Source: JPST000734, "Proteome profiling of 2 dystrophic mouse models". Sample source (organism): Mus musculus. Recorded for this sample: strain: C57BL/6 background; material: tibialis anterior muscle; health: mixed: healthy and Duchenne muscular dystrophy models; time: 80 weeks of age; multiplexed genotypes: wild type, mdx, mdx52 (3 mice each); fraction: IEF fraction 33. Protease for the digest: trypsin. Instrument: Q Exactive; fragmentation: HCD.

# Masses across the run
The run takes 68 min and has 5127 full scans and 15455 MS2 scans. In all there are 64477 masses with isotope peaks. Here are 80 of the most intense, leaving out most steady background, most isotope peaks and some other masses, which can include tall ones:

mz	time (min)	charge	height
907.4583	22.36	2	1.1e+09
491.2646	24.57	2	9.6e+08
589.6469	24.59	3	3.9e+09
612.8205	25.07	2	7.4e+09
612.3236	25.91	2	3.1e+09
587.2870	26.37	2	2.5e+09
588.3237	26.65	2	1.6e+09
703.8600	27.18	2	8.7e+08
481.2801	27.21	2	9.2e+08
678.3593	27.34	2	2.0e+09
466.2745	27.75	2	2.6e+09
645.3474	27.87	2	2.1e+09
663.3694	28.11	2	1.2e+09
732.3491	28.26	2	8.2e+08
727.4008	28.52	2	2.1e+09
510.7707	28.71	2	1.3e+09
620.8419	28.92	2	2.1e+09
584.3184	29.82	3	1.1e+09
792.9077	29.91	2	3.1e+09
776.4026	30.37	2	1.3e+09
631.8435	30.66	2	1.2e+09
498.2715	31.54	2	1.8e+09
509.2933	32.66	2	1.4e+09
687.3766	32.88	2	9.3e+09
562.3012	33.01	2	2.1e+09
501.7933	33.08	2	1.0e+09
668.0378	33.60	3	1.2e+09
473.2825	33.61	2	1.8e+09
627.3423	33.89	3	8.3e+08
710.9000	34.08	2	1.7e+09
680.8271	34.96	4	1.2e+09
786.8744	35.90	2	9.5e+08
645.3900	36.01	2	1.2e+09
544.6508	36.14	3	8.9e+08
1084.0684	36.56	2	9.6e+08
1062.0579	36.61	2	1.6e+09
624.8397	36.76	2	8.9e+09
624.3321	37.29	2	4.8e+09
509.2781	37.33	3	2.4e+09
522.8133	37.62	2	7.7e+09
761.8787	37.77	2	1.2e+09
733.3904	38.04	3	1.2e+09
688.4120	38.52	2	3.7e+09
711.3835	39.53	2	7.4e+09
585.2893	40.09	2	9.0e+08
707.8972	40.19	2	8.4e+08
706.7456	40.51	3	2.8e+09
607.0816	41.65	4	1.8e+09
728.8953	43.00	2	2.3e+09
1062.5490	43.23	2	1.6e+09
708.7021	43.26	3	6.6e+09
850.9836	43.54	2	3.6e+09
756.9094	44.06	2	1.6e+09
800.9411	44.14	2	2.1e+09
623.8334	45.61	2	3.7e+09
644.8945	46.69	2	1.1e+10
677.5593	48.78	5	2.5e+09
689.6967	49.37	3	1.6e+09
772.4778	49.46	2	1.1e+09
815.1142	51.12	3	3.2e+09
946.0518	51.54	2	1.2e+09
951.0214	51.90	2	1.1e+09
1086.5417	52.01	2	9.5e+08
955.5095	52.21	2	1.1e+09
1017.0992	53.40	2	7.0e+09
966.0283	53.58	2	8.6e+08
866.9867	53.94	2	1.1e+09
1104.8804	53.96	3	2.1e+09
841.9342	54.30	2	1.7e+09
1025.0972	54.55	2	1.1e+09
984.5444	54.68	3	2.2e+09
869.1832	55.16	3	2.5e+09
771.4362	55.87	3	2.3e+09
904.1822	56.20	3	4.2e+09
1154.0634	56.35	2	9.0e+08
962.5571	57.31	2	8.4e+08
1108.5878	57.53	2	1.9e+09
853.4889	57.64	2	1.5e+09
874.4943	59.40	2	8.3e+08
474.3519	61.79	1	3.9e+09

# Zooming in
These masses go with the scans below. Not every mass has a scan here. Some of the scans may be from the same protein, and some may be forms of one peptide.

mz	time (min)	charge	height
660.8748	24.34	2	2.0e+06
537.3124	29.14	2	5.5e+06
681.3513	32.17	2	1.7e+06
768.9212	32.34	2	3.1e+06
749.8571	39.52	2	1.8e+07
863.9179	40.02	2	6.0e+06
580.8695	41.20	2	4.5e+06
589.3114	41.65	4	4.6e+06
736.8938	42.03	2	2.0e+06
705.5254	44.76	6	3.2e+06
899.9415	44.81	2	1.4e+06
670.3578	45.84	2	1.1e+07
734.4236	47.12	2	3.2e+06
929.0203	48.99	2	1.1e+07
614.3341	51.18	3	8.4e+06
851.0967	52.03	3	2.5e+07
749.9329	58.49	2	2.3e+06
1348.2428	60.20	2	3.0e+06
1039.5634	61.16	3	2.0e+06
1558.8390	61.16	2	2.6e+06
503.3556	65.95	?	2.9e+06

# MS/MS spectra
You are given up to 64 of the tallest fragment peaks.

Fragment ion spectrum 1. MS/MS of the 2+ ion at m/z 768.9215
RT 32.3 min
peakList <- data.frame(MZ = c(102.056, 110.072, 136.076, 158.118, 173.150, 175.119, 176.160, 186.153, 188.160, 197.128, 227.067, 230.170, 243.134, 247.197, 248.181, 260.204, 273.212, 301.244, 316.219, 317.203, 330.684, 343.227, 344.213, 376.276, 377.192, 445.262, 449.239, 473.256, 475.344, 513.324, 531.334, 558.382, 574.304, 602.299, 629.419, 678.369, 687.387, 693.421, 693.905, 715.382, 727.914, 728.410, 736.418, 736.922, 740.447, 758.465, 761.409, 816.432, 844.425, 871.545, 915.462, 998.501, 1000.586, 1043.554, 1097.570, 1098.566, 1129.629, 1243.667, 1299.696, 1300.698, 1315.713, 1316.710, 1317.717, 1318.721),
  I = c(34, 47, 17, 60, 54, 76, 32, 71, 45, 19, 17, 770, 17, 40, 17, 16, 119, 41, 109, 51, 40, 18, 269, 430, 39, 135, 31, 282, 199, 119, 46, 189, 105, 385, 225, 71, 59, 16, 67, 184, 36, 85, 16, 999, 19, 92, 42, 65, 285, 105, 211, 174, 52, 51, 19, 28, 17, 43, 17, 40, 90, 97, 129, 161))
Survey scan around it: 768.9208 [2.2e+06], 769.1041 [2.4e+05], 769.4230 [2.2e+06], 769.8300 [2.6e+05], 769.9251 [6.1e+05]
What it could be: {"(+229.16)-NEELEAM(+15.99)VK(+229.16)": "very high, 99%"}
Peaks accounted for: 102.056 is E immonium, 230.170 is cleaved tag, 316.219 is a1, 344.213 is b1, 376.276 is y1, 445.262 is a2, 473.256 is b2, 475.344 is y2, 558.382 is y3-CH4SO, 574.304 is a3, 602.299 is b3, 629.419 is y4-CH4SO, 687.387 is a4, 693.421 is y4, 715.382 is b4, 736.922 is prec-CH4SO^2+, 758.465 is y5-CH4SO, 816.432 is a5, 844.425 is b5, 871.545 is y6-CH4SO, 915.462 is b6, 998.501 is b7-CH4SO, 1000.586 is y7-CH4SO, 1097.570 is b8-CH4SO, 1129.629 is y8-CH4SO

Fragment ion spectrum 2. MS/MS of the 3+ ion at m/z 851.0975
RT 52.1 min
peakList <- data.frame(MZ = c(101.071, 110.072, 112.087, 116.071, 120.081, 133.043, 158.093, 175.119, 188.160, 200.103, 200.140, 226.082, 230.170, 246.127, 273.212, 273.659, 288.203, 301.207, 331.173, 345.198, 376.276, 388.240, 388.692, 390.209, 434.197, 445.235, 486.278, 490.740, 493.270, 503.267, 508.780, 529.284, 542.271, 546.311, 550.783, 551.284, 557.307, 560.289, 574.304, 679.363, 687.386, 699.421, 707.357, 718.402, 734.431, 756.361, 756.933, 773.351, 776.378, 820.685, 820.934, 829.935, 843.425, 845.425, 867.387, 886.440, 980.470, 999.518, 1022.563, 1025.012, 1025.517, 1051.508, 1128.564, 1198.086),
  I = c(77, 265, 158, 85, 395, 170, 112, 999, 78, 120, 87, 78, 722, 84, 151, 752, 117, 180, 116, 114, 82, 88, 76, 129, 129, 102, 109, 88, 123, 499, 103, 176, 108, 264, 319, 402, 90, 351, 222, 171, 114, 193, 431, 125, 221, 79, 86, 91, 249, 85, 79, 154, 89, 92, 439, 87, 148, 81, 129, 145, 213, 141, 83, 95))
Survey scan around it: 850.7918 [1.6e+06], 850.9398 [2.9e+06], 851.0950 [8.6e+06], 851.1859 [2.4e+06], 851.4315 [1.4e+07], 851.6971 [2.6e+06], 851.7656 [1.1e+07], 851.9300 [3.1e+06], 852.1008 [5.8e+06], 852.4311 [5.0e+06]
What it could be: {"(+229.16)-ASDGFC(+57.02)IAQNIELIEDSQRR": "very high, 99%"}
Peaks accounted for: 101.071 is Q immonium, 112.087 is R-NH3 immonium, 120.081 is F immonium, 133.043 is C(cam) immonium, 158.093 is y1-NH3, 175.119 is y1, 200.103 is internal AQ, 230.170 is cleaved tag, 273.212 is a1, 273.659 is y4^2+, 301.207 is b1, 331.173 is y5^2+, 388.240 is b2, 503.267 is b3, 508.780 is y8^2+, 529.284 is y4-NH3, 546.311 is y4, 560.289 is b4, 679.363 is a5, 707.357 is b5, 773.351 is y6-NH3, 845.425 is prec-NH3^3+, 867.387 is b6, 886.440 is y7-NH3, 980.470 is b7, 999.518 is y8-NH3, 1025.012 is y17^2+, 1025.517 is y17^2+ M+1, 1051.508 is b8, 1128.564 is y9-NH3

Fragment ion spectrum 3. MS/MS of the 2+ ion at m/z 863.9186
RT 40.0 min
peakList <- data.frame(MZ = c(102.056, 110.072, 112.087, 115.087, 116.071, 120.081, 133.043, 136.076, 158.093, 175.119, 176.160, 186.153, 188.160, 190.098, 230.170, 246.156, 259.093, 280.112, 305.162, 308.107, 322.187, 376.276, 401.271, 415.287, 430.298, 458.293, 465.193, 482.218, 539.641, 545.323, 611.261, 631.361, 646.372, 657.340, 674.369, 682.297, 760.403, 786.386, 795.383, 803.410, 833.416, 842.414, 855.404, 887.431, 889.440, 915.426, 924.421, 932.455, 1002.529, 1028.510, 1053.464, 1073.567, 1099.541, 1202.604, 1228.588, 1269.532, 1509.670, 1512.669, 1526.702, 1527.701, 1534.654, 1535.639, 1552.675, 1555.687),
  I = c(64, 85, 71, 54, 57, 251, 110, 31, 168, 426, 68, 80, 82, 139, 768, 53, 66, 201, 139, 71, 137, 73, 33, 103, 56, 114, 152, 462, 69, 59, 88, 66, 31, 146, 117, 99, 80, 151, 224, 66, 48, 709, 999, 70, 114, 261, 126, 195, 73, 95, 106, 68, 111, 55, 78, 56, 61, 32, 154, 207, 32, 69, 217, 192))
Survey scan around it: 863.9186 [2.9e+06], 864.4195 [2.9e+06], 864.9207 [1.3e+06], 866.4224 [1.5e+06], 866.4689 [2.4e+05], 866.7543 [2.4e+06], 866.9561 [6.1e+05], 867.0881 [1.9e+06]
What it could be: {"(+229.16)-K(+100.02)SEEELAEC(+57.02)FR": "high, 90%"}
Peaks accounted for: 102.056 is E immonium, 112.087 is R-NH3 immonium, 120.081 is F immonium, 133.043 is C(cam) immonium, 158.093 is y1-NH3, 175.119 is y1, 230.170 is cleaved tag, 259.093 is internal EE, 280.112 is internal C(+57.02)F-CO, 305.162 is y2-NH3, 308.107 is internal C(+57.02)F, 322.187 is y2, 465.193 is y3-NH3, 482.218 is y3, 545.323 is b2, 611.261 is y4, 646.372 is a3, 657.340 is b3-NH3, 674.369 is b3, 682.297 is y5, 786.386 is b4-NH3, 795.383 is y6, 803.410 is b4, 855.404 is prec-NH3^2+, 915.426 is b5-NH3, 924.421 is y7, 932.455 is b5, 1028.510 is b6-NH3, 1053.464 is y8, 1099.541 is b7-NH3, 1228.588 is b8-NH3, 1269.532 is y10, 1552.675 is b10

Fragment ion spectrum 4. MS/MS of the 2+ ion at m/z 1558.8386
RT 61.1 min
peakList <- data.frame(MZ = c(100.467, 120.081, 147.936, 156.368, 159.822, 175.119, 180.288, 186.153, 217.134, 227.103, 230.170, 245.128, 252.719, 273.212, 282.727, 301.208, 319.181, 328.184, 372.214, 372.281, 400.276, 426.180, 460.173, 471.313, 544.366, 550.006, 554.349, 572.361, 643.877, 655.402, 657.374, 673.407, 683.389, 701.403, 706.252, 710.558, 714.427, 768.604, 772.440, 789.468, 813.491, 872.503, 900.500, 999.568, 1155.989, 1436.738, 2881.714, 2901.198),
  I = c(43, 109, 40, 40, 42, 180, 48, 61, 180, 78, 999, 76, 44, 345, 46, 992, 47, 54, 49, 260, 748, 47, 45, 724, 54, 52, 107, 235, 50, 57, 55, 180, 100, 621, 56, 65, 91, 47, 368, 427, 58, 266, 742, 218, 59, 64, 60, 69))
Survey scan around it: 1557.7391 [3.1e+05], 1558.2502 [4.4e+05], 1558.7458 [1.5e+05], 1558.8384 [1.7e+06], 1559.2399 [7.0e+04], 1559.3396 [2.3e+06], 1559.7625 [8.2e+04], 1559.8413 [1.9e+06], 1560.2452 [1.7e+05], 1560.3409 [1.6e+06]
What it could be: {"(+229.16)-AVATEAQVPFLAM(+15.99)AGPEFVEVIGGLGAAR": "high, 90%"}
Peaks accounted for: 120.081 is F immonium, 175.119 is y1, 217.134 is internal PF-CO, 227.103 is internal PE, 230.170 is cleaved tag, 245.128 is internal PF, 273.212 is a1, 301.208 is b1, 372.281 is a2, 400.276 is b2, 471.313 is b3, 544.366 is a4, 554.349 is b4-H2O, 572.361 is b4, 673.407 is a5, 683.389 is b5-H2O, 701.403 is b5, 714.427 is y8, 772.440 is b6, 813.491 is y9, 872.503 is a7, 900.500 is b7, 999.568 is b8

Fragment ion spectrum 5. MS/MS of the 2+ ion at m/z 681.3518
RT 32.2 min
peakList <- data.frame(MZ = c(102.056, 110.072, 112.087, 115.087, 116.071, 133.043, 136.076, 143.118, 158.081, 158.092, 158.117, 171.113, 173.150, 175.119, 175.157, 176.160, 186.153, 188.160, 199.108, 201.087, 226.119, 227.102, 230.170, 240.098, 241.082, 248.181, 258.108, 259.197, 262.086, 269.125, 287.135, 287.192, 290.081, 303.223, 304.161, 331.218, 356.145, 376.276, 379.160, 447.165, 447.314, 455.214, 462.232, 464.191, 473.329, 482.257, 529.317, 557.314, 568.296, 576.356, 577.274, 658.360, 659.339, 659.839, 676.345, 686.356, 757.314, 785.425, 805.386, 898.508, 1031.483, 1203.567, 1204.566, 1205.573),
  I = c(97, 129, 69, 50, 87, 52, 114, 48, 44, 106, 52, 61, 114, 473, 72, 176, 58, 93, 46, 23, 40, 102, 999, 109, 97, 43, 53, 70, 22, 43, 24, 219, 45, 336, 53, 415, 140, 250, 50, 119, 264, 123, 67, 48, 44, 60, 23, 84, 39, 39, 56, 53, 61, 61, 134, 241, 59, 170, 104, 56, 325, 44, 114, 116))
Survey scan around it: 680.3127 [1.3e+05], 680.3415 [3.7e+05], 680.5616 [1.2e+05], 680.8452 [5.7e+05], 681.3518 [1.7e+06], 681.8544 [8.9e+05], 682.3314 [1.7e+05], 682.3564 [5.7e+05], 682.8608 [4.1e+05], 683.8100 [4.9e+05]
What it could be: {"(+229.16)-TPEEVIC(+57.02)ER": "very high, 99%"}
Peaks accounted for: 102.056 is E immonium, 112.087 is R-NH3 immonium, 133.043 is C(cam) immonium, 158.092 is y1-NH3, 175.119 is y1, 230.170 is cleaved tag, 287.135 is y2-NH3, 303.223 is a1, 304.161 is y2, 331.218 is b1, 356.145 is internal PEE, 447.165 is y3-NH3, 455.214 is internal PEEV, 464.191 is y3, 529.317 is a3, 557.314 is b3, 568.296 is internal PEEVI, 577.274 is y4, 658.360 is a4, 676.345 is y5, 686.356 is b4, 785.425 is b5, 805.386 is y6, 898.508 is b6, 1031.483 is y8

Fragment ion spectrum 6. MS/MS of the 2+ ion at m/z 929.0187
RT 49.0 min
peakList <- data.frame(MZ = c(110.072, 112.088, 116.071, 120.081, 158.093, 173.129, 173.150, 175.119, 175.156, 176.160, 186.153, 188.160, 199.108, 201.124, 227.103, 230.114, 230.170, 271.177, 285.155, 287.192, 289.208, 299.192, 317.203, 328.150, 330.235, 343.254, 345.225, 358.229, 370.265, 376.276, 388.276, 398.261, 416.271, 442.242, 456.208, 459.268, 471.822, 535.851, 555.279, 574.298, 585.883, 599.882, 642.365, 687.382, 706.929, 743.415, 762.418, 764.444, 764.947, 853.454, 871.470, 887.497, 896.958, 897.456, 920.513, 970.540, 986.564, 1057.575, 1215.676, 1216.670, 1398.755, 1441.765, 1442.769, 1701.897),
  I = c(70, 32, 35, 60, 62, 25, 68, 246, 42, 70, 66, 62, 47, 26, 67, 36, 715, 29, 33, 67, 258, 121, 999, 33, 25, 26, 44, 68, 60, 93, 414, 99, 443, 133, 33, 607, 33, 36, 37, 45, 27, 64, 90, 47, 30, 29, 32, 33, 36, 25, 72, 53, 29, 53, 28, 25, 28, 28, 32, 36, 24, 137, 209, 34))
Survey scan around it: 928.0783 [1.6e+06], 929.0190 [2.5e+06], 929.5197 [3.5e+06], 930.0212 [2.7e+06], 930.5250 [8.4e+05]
What it could be: {"(+229.16)-SVPETQVSILDNGLR": "very high, 99%"}
Peaks accounted for: 112.088 is R-NH3 immonium, 158.093 is y1-NH3, 173.129 is internal SI-CO, 175.119 is y1, 199.108 is internal PE-CO, 201.124 is internal SI, 227.103 is internal PE, 230.114 is internal TQ, 230.170 is cleaved tag, 271.177 is y2-NH3, 285.155 is internal NGL, 289.208 is a1, 317.203 is b1, 328.150 is internal PET, 345.225 is y3, 388.276 is a2, 398.261 is b2-H2O, 416.271 is b2, 442.242 is y4-NH3, 456.208 is internal PETQ, 459.268 is y4, 555.279 is internal PETQV, 574.298 is y5, 642.365 is b4, 687.382 is y6, 743.415 is b5, 871.470 is b6, 887.497 is y8, 920.513 is prec-NH3^2+, 970.540 is b7, 986.564 is y9, 1057.575 is b8, 1215.676 is y11, 1216.670 is y11 M+1, 1441.765 is y13, 1442.769 is y13 M+1

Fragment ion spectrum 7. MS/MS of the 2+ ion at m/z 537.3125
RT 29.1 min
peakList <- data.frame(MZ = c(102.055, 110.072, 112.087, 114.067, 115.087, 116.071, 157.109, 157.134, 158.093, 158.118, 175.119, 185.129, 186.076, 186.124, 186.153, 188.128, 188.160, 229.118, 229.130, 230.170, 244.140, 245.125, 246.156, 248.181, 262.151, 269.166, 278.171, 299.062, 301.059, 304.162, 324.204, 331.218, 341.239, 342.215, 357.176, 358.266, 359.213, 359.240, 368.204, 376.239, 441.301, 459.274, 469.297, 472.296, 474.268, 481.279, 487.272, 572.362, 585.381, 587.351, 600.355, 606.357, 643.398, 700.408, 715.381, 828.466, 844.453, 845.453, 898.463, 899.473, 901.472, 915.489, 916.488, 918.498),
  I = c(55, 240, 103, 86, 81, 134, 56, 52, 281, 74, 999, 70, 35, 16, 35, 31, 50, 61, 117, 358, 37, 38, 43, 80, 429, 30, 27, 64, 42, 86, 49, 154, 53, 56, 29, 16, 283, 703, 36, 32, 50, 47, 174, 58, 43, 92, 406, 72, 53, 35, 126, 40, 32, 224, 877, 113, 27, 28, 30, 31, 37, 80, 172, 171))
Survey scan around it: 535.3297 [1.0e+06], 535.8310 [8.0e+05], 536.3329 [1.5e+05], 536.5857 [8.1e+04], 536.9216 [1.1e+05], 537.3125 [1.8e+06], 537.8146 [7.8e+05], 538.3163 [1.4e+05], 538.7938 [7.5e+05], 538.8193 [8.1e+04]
What it could be: {"(+229.16)-EQIDLAR": "high, 95%"}
Peaks accounted for: 102.055 is E immonium, 112.087 is R-NH3 immonium, 157.109 is y1-H2O, 157.134 is internal LA-CO, 158.093 is y1-NH3, 175.119 is y1, 185.129 is internal LA, 229.118 is internal ID, 229.130 is y2-NH3, 230.170 is cleaved tag, 246.156 is y2, 331.218 is a1, 342.215 is y3-NH3, 357.176 is internal QID, 359.213 is b1, 359.240 is y3, 459.274 is a2, 474.268 is y4, 487.272 is b2, 572.362 is a3, 587.351 is y5, 600.355 is b3, 715.381 is b4, 828.466 is b5

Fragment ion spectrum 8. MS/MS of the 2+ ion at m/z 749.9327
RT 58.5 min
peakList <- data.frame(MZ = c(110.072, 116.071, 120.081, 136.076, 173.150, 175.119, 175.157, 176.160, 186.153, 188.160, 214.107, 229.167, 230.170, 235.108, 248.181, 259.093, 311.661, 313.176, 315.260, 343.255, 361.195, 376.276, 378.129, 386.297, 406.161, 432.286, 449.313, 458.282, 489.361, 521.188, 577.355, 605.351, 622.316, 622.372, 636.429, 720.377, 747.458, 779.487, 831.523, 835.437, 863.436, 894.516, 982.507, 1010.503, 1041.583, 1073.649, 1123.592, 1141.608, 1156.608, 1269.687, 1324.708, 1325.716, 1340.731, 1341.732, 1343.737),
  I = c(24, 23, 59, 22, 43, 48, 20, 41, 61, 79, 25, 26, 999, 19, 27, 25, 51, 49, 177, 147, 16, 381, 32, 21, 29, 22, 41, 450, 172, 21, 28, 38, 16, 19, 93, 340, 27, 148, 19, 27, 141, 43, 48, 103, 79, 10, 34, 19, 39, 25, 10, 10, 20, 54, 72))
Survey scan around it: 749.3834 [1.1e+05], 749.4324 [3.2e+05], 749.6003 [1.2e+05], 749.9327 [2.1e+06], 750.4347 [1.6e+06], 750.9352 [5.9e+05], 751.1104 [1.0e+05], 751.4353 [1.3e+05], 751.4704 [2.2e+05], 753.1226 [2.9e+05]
What it could be: {"(+229.16)-IDFDE(+14.02)FLK(+229.16)": "high, 90%"}
Peaks accounted for: 120.081 is F immonium, 230.170 is cleaved tag, 259.093 is internal DE(+14.02), 315.260 is a1, 343.255 is b1, 376.276 is y1, 378.129 is internal DFD, 406.161 is internal FDE(+14.02), 458.282 is b2, 489.361 is y2, 521.188 is internal DFDE(+14.02), 577.355 is a3, 605.351 is b3, 636.429 is y3, 720.377 is b4, 779.487 is y4, 835.437 is a5, 863.436 is b5, 894.516 is y5, 982.507 is a6, 1010.503 is b6, 1041.583 is y6, 1123.592 is b7, 1156.608 is y7

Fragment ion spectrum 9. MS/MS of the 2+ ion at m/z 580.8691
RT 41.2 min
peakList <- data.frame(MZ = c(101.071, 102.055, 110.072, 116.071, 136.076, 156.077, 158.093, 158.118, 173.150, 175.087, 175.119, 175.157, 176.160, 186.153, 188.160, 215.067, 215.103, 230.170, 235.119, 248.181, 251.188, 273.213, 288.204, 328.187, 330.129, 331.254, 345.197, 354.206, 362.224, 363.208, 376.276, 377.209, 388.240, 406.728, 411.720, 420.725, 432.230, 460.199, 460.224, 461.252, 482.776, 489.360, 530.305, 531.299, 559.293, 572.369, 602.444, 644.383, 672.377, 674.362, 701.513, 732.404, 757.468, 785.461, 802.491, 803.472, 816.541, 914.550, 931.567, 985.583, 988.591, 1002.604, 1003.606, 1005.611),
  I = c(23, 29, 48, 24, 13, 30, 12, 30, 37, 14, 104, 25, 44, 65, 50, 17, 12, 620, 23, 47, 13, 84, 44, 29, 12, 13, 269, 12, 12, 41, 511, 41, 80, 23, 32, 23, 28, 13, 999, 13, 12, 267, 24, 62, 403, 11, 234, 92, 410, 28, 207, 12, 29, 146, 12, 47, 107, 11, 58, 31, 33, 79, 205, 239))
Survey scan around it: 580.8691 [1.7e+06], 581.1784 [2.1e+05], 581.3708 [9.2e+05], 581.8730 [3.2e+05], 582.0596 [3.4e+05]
What it could be: {"(+42.01)-VVFNGLLK(+229.16)": "moderate, 65%"}
Peaks accounted for: 230.170 is cleaved tag, 376.276 is y1, 489.360 is y2, 559.293 is b5, 602.444 is y3, 644.383 is a6, 672.377 is b6, 757.468 is a7, 785.461 is b7, 1002.604 is y7-NH3

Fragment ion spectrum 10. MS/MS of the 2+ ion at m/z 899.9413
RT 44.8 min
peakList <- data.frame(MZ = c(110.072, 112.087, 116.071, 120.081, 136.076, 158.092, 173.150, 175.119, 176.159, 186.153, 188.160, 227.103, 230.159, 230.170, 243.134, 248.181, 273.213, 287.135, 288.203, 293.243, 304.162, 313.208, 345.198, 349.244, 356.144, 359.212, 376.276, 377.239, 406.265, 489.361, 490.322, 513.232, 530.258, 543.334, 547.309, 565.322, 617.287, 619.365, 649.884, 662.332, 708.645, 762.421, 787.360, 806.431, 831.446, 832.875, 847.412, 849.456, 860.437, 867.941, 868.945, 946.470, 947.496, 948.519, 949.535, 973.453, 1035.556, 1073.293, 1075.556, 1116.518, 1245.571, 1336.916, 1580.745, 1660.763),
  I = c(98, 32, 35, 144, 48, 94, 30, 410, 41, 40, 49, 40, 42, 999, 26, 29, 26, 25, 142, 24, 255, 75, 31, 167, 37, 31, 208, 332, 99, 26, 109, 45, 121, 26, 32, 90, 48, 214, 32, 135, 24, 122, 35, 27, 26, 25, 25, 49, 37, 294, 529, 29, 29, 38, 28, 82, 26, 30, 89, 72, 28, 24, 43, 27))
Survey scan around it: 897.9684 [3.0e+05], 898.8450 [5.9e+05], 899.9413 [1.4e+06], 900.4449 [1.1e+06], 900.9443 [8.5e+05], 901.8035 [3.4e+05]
What it could be: {"(+229.16)-FLEE(+14.02)SVSM(+15.99)SPEER": "high, 90%"}
Peaks accounted for: 112.087 is R-NH3 immonium, 120.081 is F immonium, 158.092 is y1-NH3, 175.119 is y1, 230.170 is cleaved tag, 287.135 is y2-NH3, 304.162 is y2, 349.244 is a1, 356.144 is internal PEE, 377.239 is b1, 490.322 is b2, 513.232 is y4-NH3, 530.258 is y4, 617.287 is y5, 619.365 is b3, 762.421 is b4, 787.360 is y7-CH4SO, 831.446 is b5-H2O, 849.456 is b5, 867.941 is prec-CH4SO^2+, 948.519 is b6, 973.453 is y9-CH4SO, 1035.556 is b7, 1116.518 is y10-CH4SO

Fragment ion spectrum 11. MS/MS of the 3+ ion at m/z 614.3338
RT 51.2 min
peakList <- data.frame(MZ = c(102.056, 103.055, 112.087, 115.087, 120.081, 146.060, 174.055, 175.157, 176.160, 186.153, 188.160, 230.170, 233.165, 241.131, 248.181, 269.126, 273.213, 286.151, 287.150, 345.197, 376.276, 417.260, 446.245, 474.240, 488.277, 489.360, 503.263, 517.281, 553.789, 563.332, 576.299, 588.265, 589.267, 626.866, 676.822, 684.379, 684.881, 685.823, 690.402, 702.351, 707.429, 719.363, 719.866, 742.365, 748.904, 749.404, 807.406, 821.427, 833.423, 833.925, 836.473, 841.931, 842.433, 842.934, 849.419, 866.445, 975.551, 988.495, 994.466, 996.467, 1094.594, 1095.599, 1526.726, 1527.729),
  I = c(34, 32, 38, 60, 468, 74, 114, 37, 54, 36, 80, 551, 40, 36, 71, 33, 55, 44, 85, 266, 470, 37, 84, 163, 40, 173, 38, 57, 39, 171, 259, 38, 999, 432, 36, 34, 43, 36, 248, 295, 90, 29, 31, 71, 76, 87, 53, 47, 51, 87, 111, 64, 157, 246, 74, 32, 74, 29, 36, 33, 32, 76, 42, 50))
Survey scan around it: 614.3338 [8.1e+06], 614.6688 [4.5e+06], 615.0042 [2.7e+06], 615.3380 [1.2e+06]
What it could be: {"(+229.16)-DEDLFREW(+31.99)LK(+229.16)": "high, 90%"}
Peaks accounted for: 102.056 is E immonium, 112.087 is R-NH3 immonium, 120.081 is F immonium, 230.170 is cleaved tag, 286.151 is internal RE, 345.197 is b1, 376.276 is y1, 417.260 is internal LFR, 446.245 is a2, 474.240 is b2, 488.277 is y5-NH3^2+, 489.360 is y2, 503.263 is b6^2+, 589.267 is b3, 626.866 is y7^2+, 676.822 is b8^2+, 684.379 is y8^2+, 684.881 is y8^2+ M+1, 690.402 is y3-NH3, 702.351 is b4, 707.429 is y3, 748.904 is y9^2+, 749.404 is y9^2+ M+1, 821.427 is a5, 836.473 is y4, 849.419 is b5, 975.551 is y5-NH3, 988.495 is b6-NH3

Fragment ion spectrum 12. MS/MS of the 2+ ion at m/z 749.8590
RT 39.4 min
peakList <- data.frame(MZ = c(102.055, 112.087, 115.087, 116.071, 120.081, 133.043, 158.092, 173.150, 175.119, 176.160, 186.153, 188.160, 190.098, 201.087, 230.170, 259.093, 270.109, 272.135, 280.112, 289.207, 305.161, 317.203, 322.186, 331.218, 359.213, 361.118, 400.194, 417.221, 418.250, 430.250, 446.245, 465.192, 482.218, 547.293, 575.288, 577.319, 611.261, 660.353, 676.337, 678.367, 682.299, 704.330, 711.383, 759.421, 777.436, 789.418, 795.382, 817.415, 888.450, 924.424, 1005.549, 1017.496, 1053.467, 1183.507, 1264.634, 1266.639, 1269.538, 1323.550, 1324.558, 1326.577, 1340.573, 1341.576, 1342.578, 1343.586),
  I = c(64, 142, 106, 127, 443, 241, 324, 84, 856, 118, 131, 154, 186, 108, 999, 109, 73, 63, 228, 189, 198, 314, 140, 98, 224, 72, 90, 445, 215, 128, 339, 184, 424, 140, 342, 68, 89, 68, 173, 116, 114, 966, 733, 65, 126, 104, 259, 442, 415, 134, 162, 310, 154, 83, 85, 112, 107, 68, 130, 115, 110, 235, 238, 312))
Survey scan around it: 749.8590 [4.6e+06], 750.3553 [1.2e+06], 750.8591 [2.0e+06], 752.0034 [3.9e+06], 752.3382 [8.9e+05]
Against scan 3, the neutral mass is about 228.12 Da lighter. Recurring here: scan 3's y1, y2, y3, y4, y5, y6, y7 and y8. Moved by the same mass: that scan's b2 to 317.203 (b1 here), b3 to 446.245 (b2 here), b4 to 575.288 (b3 here), b5 to 704.330 (b4 here).
What it could be: {"(+229.16)-SEEELAEC(+57.02)FR": "very high, 99%"}
Peaks accounted for: 102.055 is E immonium, 112.087 is R-NH3 immonium, 120.081 is F immonium, 133.043 is C(cam) immonium, 158.092 is y1-NH3, 175.119 is y1, 201.087 is internal AE, 230.170 is cleaved tag, 259.093 is internal EE, 289.207 is a1, 305.161 is y2-NH3, 317.203 is b1, 322.186 is y2, 361.118 is internal AEC(+57.02), 418.250 is a2, 446.245 is b2, 465.192 is y3-NH3, 482.218 is y3, 547.293 is a3, 575.288 is b3, 611.261 is y4, 676.337 is a4, 682.299 is y5, 704.330 is b4, 789.418 is a5, 795.382 is y6, 817.415 is b5, 888.450 is b6, 924.424 is y7, 1017.496 is b7, 1053.467 is y8

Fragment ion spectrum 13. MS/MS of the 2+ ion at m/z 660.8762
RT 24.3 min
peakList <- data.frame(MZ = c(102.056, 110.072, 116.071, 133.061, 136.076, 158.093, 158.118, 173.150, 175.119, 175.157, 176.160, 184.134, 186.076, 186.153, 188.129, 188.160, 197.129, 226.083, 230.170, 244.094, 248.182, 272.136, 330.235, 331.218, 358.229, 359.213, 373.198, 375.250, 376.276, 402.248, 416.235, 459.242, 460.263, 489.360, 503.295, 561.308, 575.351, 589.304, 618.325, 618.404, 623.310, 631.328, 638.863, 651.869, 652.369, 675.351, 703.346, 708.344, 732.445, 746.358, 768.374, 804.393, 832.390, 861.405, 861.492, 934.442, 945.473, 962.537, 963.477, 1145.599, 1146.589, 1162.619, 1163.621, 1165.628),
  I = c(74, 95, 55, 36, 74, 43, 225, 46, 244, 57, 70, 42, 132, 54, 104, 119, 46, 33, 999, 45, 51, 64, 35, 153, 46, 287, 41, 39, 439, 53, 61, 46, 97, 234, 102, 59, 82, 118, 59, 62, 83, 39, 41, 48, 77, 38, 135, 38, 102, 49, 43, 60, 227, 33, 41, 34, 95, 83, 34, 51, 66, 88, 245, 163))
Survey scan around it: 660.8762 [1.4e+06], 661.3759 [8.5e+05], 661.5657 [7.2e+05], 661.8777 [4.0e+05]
What it could be: {"(+229.16)-ETENELK(+229.16)": "very high, 99%"}
Peaks accounted for: 102.056 is E immonium, 230.170 is cleaved tag, 331.218 is a1, 359.213 is b1, 376.276 is y1, 460.263 is b2, 489.360 is y2, 561.308 is a3, 589.304 is b3, 618.404 is y3, 651.869 is prec-H2O^2+, 675.351 is a4, 703.346 is b4, 732.445 is y4, 804.393 is a5, 832.390 is b5, 861.492 is y5, 945.473 is b6, 962.537 is y6

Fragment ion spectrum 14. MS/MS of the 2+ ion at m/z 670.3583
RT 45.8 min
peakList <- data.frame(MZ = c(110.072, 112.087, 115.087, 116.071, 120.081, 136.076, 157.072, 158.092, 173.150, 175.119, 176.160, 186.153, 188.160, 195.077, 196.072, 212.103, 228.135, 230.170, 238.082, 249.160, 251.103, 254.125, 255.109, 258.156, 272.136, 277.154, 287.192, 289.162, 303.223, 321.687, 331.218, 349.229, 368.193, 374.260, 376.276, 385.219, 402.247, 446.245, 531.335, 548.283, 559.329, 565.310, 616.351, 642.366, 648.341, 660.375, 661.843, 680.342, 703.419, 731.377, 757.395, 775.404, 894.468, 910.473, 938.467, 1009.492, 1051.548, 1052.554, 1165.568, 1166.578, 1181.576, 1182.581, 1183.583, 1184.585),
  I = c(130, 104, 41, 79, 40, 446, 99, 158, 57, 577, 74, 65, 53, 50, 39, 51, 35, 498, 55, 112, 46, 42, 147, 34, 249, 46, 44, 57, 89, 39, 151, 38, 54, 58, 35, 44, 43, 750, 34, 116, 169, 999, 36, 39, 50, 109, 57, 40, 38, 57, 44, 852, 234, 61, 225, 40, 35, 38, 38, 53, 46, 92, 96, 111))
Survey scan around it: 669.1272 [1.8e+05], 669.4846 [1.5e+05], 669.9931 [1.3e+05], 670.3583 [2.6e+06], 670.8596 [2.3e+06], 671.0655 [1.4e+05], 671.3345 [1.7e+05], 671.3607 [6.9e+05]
What it could be: {"(+229.16)-TDLTDYLNR": "very high, 99%"}
Peaks accounted for: 112.087 is R-NH3 immonium, 136.076 is Y immonium, 158.092 is y1-NH3, 175.119 is y1, 228.135 is internal LN, 230.170 is cleaved tag, 249.160 is internal YL-CO, 272.136 is y2-NH3, 277.154 is internal YL, 289.162 is y2, 303.223 is a1, 331.218 is b1, 385.219 is y3-NH3, 402.247 is y3, 446.245 is b2, 531.335 is a3, 548.283 is y4-NH3, 559.329 is b3, 565.310 is y4, 642.366 is b4-H2O, 660.375 is b4, 661.843 is prec-NH3^2+, 680.342 is y5, 757.395 is b5-H2O, 775.404 is b5, 894.468 is y7, 910.473 is a6, 938.467 is b6, 1009.492 is y8, 1051.548 is b7, 1052.554 is b7 M+1

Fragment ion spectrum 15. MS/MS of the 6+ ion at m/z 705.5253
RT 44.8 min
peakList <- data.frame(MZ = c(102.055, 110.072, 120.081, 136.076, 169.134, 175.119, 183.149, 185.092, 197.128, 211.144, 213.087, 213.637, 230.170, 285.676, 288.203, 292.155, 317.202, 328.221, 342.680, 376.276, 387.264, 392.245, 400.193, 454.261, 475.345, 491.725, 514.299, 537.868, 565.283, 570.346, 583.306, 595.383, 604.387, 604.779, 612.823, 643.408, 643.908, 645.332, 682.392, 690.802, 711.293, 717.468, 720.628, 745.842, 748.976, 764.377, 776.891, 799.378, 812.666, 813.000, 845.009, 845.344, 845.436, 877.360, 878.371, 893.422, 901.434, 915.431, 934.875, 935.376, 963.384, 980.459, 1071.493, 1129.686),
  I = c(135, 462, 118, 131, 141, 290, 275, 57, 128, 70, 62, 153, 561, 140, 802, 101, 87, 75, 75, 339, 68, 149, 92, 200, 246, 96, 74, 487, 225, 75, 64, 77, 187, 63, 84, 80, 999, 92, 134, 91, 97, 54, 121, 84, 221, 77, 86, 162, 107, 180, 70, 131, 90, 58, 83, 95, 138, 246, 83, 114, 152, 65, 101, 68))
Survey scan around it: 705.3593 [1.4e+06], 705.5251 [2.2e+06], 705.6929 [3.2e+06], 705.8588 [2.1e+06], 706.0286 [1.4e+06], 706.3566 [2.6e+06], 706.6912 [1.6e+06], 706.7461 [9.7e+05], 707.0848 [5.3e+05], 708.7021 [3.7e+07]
What it could be: {"(+229.16)-SHETDGGSAHGDEEDDGPHFEPVVPLPDK(+229.16)IEVK(+229.16) as its M+1 isotope": "very high, 99%"}
Peaks accounted for: 102.055 is E immonium, 110.072 is H immonium, 120.081 is F immonium, 169.134 is internal PV-CO, 183.149 is internal PL-CO, 185.092 is internal PD-CO, 197.128 is internal PV, 211.144 is internal PL, 213.087 is internal PD, 230.170 is cleaved tag, 292.155 is b3^2+, 317.202 is b1, 342.680 is b4^2+, 376.276 is y1, 400.193 is b5^2+, 454.261 is b2, 475.345 is y2, 491.725 is b8-H2O^2+, 537.868 is y5^2+, 570.346 is internal PDK(+229.16), 583.306 is b3, 595.383 is y6^2+, 604.387 is y3, 604.779 is b10^2+, 643.908 is y7^2+, 690.802 is b12^2+, 717.468 is y4, 720.628 is b19^3+, 748.976 is y9^2+, 799.378 is b5, 812.666 is b21^3+, 813.000 is b21^3+ M+1, 845.009 is b22^3+, 845.344 is b22^3+ M+1, 877.360 is b15^2+, 934.875 is b16^2+, 935.376 is b16^2+ M+1, 963.384 is b17^2+, 1071.493 is b9

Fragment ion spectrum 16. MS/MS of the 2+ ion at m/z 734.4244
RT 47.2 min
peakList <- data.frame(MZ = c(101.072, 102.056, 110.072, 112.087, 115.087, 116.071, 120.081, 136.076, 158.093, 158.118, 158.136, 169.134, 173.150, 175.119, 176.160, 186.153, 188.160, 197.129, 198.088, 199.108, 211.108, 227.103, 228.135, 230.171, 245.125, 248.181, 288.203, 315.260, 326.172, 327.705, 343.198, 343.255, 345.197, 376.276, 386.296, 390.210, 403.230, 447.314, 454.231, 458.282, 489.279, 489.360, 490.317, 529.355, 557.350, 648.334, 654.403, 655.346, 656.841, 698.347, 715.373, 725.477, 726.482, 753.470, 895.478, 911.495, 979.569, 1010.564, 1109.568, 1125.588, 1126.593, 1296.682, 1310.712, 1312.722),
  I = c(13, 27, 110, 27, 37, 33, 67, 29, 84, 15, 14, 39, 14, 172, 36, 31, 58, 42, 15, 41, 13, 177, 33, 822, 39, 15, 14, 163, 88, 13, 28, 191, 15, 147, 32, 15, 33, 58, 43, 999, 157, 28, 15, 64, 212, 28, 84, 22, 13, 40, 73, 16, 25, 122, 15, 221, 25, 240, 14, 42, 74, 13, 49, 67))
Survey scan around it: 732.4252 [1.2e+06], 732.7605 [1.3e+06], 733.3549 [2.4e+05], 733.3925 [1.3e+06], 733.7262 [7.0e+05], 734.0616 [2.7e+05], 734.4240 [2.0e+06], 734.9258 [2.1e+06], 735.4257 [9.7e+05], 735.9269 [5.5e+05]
What it could be: {"(+229.16)-IDVPVPEVQSR": "very high, 99%"}
Peaks accounted for: 101.072 is Q immonium, 102.056 is E immonium, 112.087 is R-NH3 immonium, 158.093 is y1-NH3, 169.134 is internal VP-CO, 175.119 is y1, 197.129 is internal VP, 199.108 is internal PE-CO, 227.103 is internal PE, 228.135 is internal VQ, 230.171 is cleaved tag, 245.125 is y2-NH3, 315.260 is a1, 326.172 is internal VPE, 343.255 is b1, 390.210 is y3, 454.231 is internal PEVQ, 458.282 is b2, 489.279 is y4, 529.355 is a3, 557.350 is b3, 654.403 is b4, 698.347 is y6-NH3, 715.373 is y6, 725.477 is a5, 753.470 is b5, 911.495 is y8, 979.569 is b7, 1010.564 is y9, 1125.588 is y10

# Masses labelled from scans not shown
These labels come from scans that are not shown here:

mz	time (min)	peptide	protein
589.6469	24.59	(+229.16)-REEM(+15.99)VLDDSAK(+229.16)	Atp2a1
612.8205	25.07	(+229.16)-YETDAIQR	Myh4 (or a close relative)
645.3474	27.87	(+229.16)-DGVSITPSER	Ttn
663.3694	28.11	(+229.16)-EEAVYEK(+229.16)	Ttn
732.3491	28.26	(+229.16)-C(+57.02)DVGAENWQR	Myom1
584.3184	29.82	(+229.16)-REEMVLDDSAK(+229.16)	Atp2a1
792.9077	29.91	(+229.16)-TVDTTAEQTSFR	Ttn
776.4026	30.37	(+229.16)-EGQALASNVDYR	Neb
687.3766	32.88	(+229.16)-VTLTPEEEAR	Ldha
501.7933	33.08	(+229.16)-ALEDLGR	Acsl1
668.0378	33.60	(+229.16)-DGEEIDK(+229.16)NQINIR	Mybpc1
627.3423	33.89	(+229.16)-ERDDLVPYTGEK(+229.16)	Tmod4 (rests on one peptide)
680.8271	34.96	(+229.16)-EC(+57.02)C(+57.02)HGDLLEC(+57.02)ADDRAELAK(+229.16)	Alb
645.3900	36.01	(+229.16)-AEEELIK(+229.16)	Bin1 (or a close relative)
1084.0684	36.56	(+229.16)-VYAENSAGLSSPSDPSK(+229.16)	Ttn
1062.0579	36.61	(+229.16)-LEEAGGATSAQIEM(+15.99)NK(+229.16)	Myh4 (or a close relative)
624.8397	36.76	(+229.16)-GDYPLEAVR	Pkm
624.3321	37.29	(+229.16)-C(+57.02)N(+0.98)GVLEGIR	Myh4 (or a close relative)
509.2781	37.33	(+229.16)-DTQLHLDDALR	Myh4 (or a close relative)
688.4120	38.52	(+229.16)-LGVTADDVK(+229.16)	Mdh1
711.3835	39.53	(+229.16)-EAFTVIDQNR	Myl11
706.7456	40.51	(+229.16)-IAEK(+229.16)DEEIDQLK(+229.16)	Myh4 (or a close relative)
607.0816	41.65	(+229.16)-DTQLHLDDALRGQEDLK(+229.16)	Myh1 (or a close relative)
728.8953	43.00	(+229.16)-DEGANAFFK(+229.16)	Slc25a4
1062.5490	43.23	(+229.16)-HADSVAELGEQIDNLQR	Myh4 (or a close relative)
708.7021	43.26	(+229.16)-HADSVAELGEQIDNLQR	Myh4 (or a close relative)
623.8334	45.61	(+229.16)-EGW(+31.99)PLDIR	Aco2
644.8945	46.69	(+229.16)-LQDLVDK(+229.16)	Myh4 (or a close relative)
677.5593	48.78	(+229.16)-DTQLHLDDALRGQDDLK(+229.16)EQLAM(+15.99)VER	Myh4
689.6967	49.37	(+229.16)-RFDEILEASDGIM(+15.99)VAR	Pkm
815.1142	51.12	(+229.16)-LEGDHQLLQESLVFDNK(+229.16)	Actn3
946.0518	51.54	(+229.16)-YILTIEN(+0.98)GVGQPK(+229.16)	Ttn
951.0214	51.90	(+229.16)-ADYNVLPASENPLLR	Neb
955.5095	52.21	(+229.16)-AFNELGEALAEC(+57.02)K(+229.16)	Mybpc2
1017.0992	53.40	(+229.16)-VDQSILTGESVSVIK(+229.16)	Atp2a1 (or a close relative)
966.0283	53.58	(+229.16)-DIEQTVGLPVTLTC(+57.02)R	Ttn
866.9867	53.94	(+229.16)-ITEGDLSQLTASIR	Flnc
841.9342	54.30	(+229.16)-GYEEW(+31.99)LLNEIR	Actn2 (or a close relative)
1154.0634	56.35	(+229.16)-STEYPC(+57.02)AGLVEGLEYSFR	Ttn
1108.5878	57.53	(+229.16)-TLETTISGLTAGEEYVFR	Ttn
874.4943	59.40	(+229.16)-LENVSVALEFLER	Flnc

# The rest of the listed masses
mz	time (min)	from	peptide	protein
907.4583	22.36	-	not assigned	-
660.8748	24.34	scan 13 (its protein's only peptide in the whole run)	(+229.16)-ETENELK(+229.16)	Cd48 (rests on one peptide)
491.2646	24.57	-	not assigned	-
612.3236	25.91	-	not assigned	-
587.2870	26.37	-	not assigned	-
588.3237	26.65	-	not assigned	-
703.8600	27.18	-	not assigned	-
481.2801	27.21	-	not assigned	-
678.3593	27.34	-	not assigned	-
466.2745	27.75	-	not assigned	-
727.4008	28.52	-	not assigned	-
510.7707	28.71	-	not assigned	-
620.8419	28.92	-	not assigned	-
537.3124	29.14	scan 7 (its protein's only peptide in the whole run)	(+229.16)-EQIDLAR	Ccdc9b (rests on one peptide)
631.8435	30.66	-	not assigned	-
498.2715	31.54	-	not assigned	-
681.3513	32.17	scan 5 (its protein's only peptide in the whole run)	(+229.16)-TPEEVIC(+57.02)ER	Ankle2 (rests on one peptide)
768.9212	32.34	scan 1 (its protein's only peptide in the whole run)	(+229.16)-NEELEAM(+15.99)VK(+229.16)	Myl10 (rests on one peptide)
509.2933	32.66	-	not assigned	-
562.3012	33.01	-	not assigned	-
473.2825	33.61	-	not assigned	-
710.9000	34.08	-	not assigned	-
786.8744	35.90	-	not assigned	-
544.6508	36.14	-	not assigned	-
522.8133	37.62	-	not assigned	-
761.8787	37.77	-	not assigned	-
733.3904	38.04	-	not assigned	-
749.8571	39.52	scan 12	(+229.16)-SEEELAEC(+57.02)FR	Tnnc2
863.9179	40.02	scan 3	(+229.16)-K(+100.02)SEEELAEC(+57.02)FR	Tnnc2
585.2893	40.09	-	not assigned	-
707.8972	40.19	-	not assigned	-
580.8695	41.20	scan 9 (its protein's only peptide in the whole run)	(+42.01)-VVFNGLLK(+229.16) (uncertain)	Prkce, if the peptide is right (rests on one peptide)
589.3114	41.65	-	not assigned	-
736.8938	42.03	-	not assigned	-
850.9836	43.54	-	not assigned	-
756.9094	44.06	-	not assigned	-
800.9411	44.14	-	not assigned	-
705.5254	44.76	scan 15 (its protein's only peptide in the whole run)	(+229.16)-SHETDGGSAHGDEEDDGPHFEPVVPLPDK(+229.16)IEVK(+229.16) as its M+1 isotope	Ranbp2 (rests on one peptide)
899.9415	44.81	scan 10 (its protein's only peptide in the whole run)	(+229.16)-FLEE(+14.02)SVSM(+15.99)SPEER	Uchl3 (or a close relative) (rests on one peptide)
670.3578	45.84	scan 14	(+229.16)-TDLTDYLNR	Uqcrc1
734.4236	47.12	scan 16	(+229.16)-IDVPVPEVQSR	Ndufa10
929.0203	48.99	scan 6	(+229.16)-SVPETQVSILDNGLR	Uqcrc1
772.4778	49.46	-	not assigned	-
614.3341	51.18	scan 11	(+229.16)-DEDLFREW(+31.99)LK(+229.16)	Banf1
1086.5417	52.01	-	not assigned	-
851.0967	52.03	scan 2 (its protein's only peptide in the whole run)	(+229.16)-ASDGFC(+57.02)IAQNIELIEDSQRR	Ly6c1 (or a close relative) (rests on one peptide)
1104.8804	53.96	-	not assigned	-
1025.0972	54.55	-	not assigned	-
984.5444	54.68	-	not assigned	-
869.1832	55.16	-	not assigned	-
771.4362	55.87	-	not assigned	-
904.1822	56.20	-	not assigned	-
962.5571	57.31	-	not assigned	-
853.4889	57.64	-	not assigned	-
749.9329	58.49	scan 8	(+229.16)-IDFDE(+14.02)FLK(+229.16)	Tnnc2
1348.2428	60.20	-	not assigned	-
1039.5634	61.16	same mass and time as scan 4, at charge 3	(+229.16)-AVATEAQVPFLAM(+15.99)AGPEFVEVIGGLGAAR	Spg7
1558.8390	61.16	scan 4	(+229.16)-AVATEAQVPFLAM(+15.99)AGPEFVEVIGGLGAAR	Spg7
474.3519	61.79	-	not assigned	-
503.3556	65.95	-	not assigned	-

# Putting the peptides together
- Scans 3, 8 and 12: 3 peptides of Troponin C, skeletal muscle (Tnnc2, P20801). These scans cover residues 91-101 and 147-154 of its 160 residues.
- Scans 6 and 14: 2 peptides of Cytochrome b-c1 complex subunit 1, mitochondrial (Uqcrc1, Q9CZ13). These scans cover residues 44-58 and 214-222 of its 480 residues.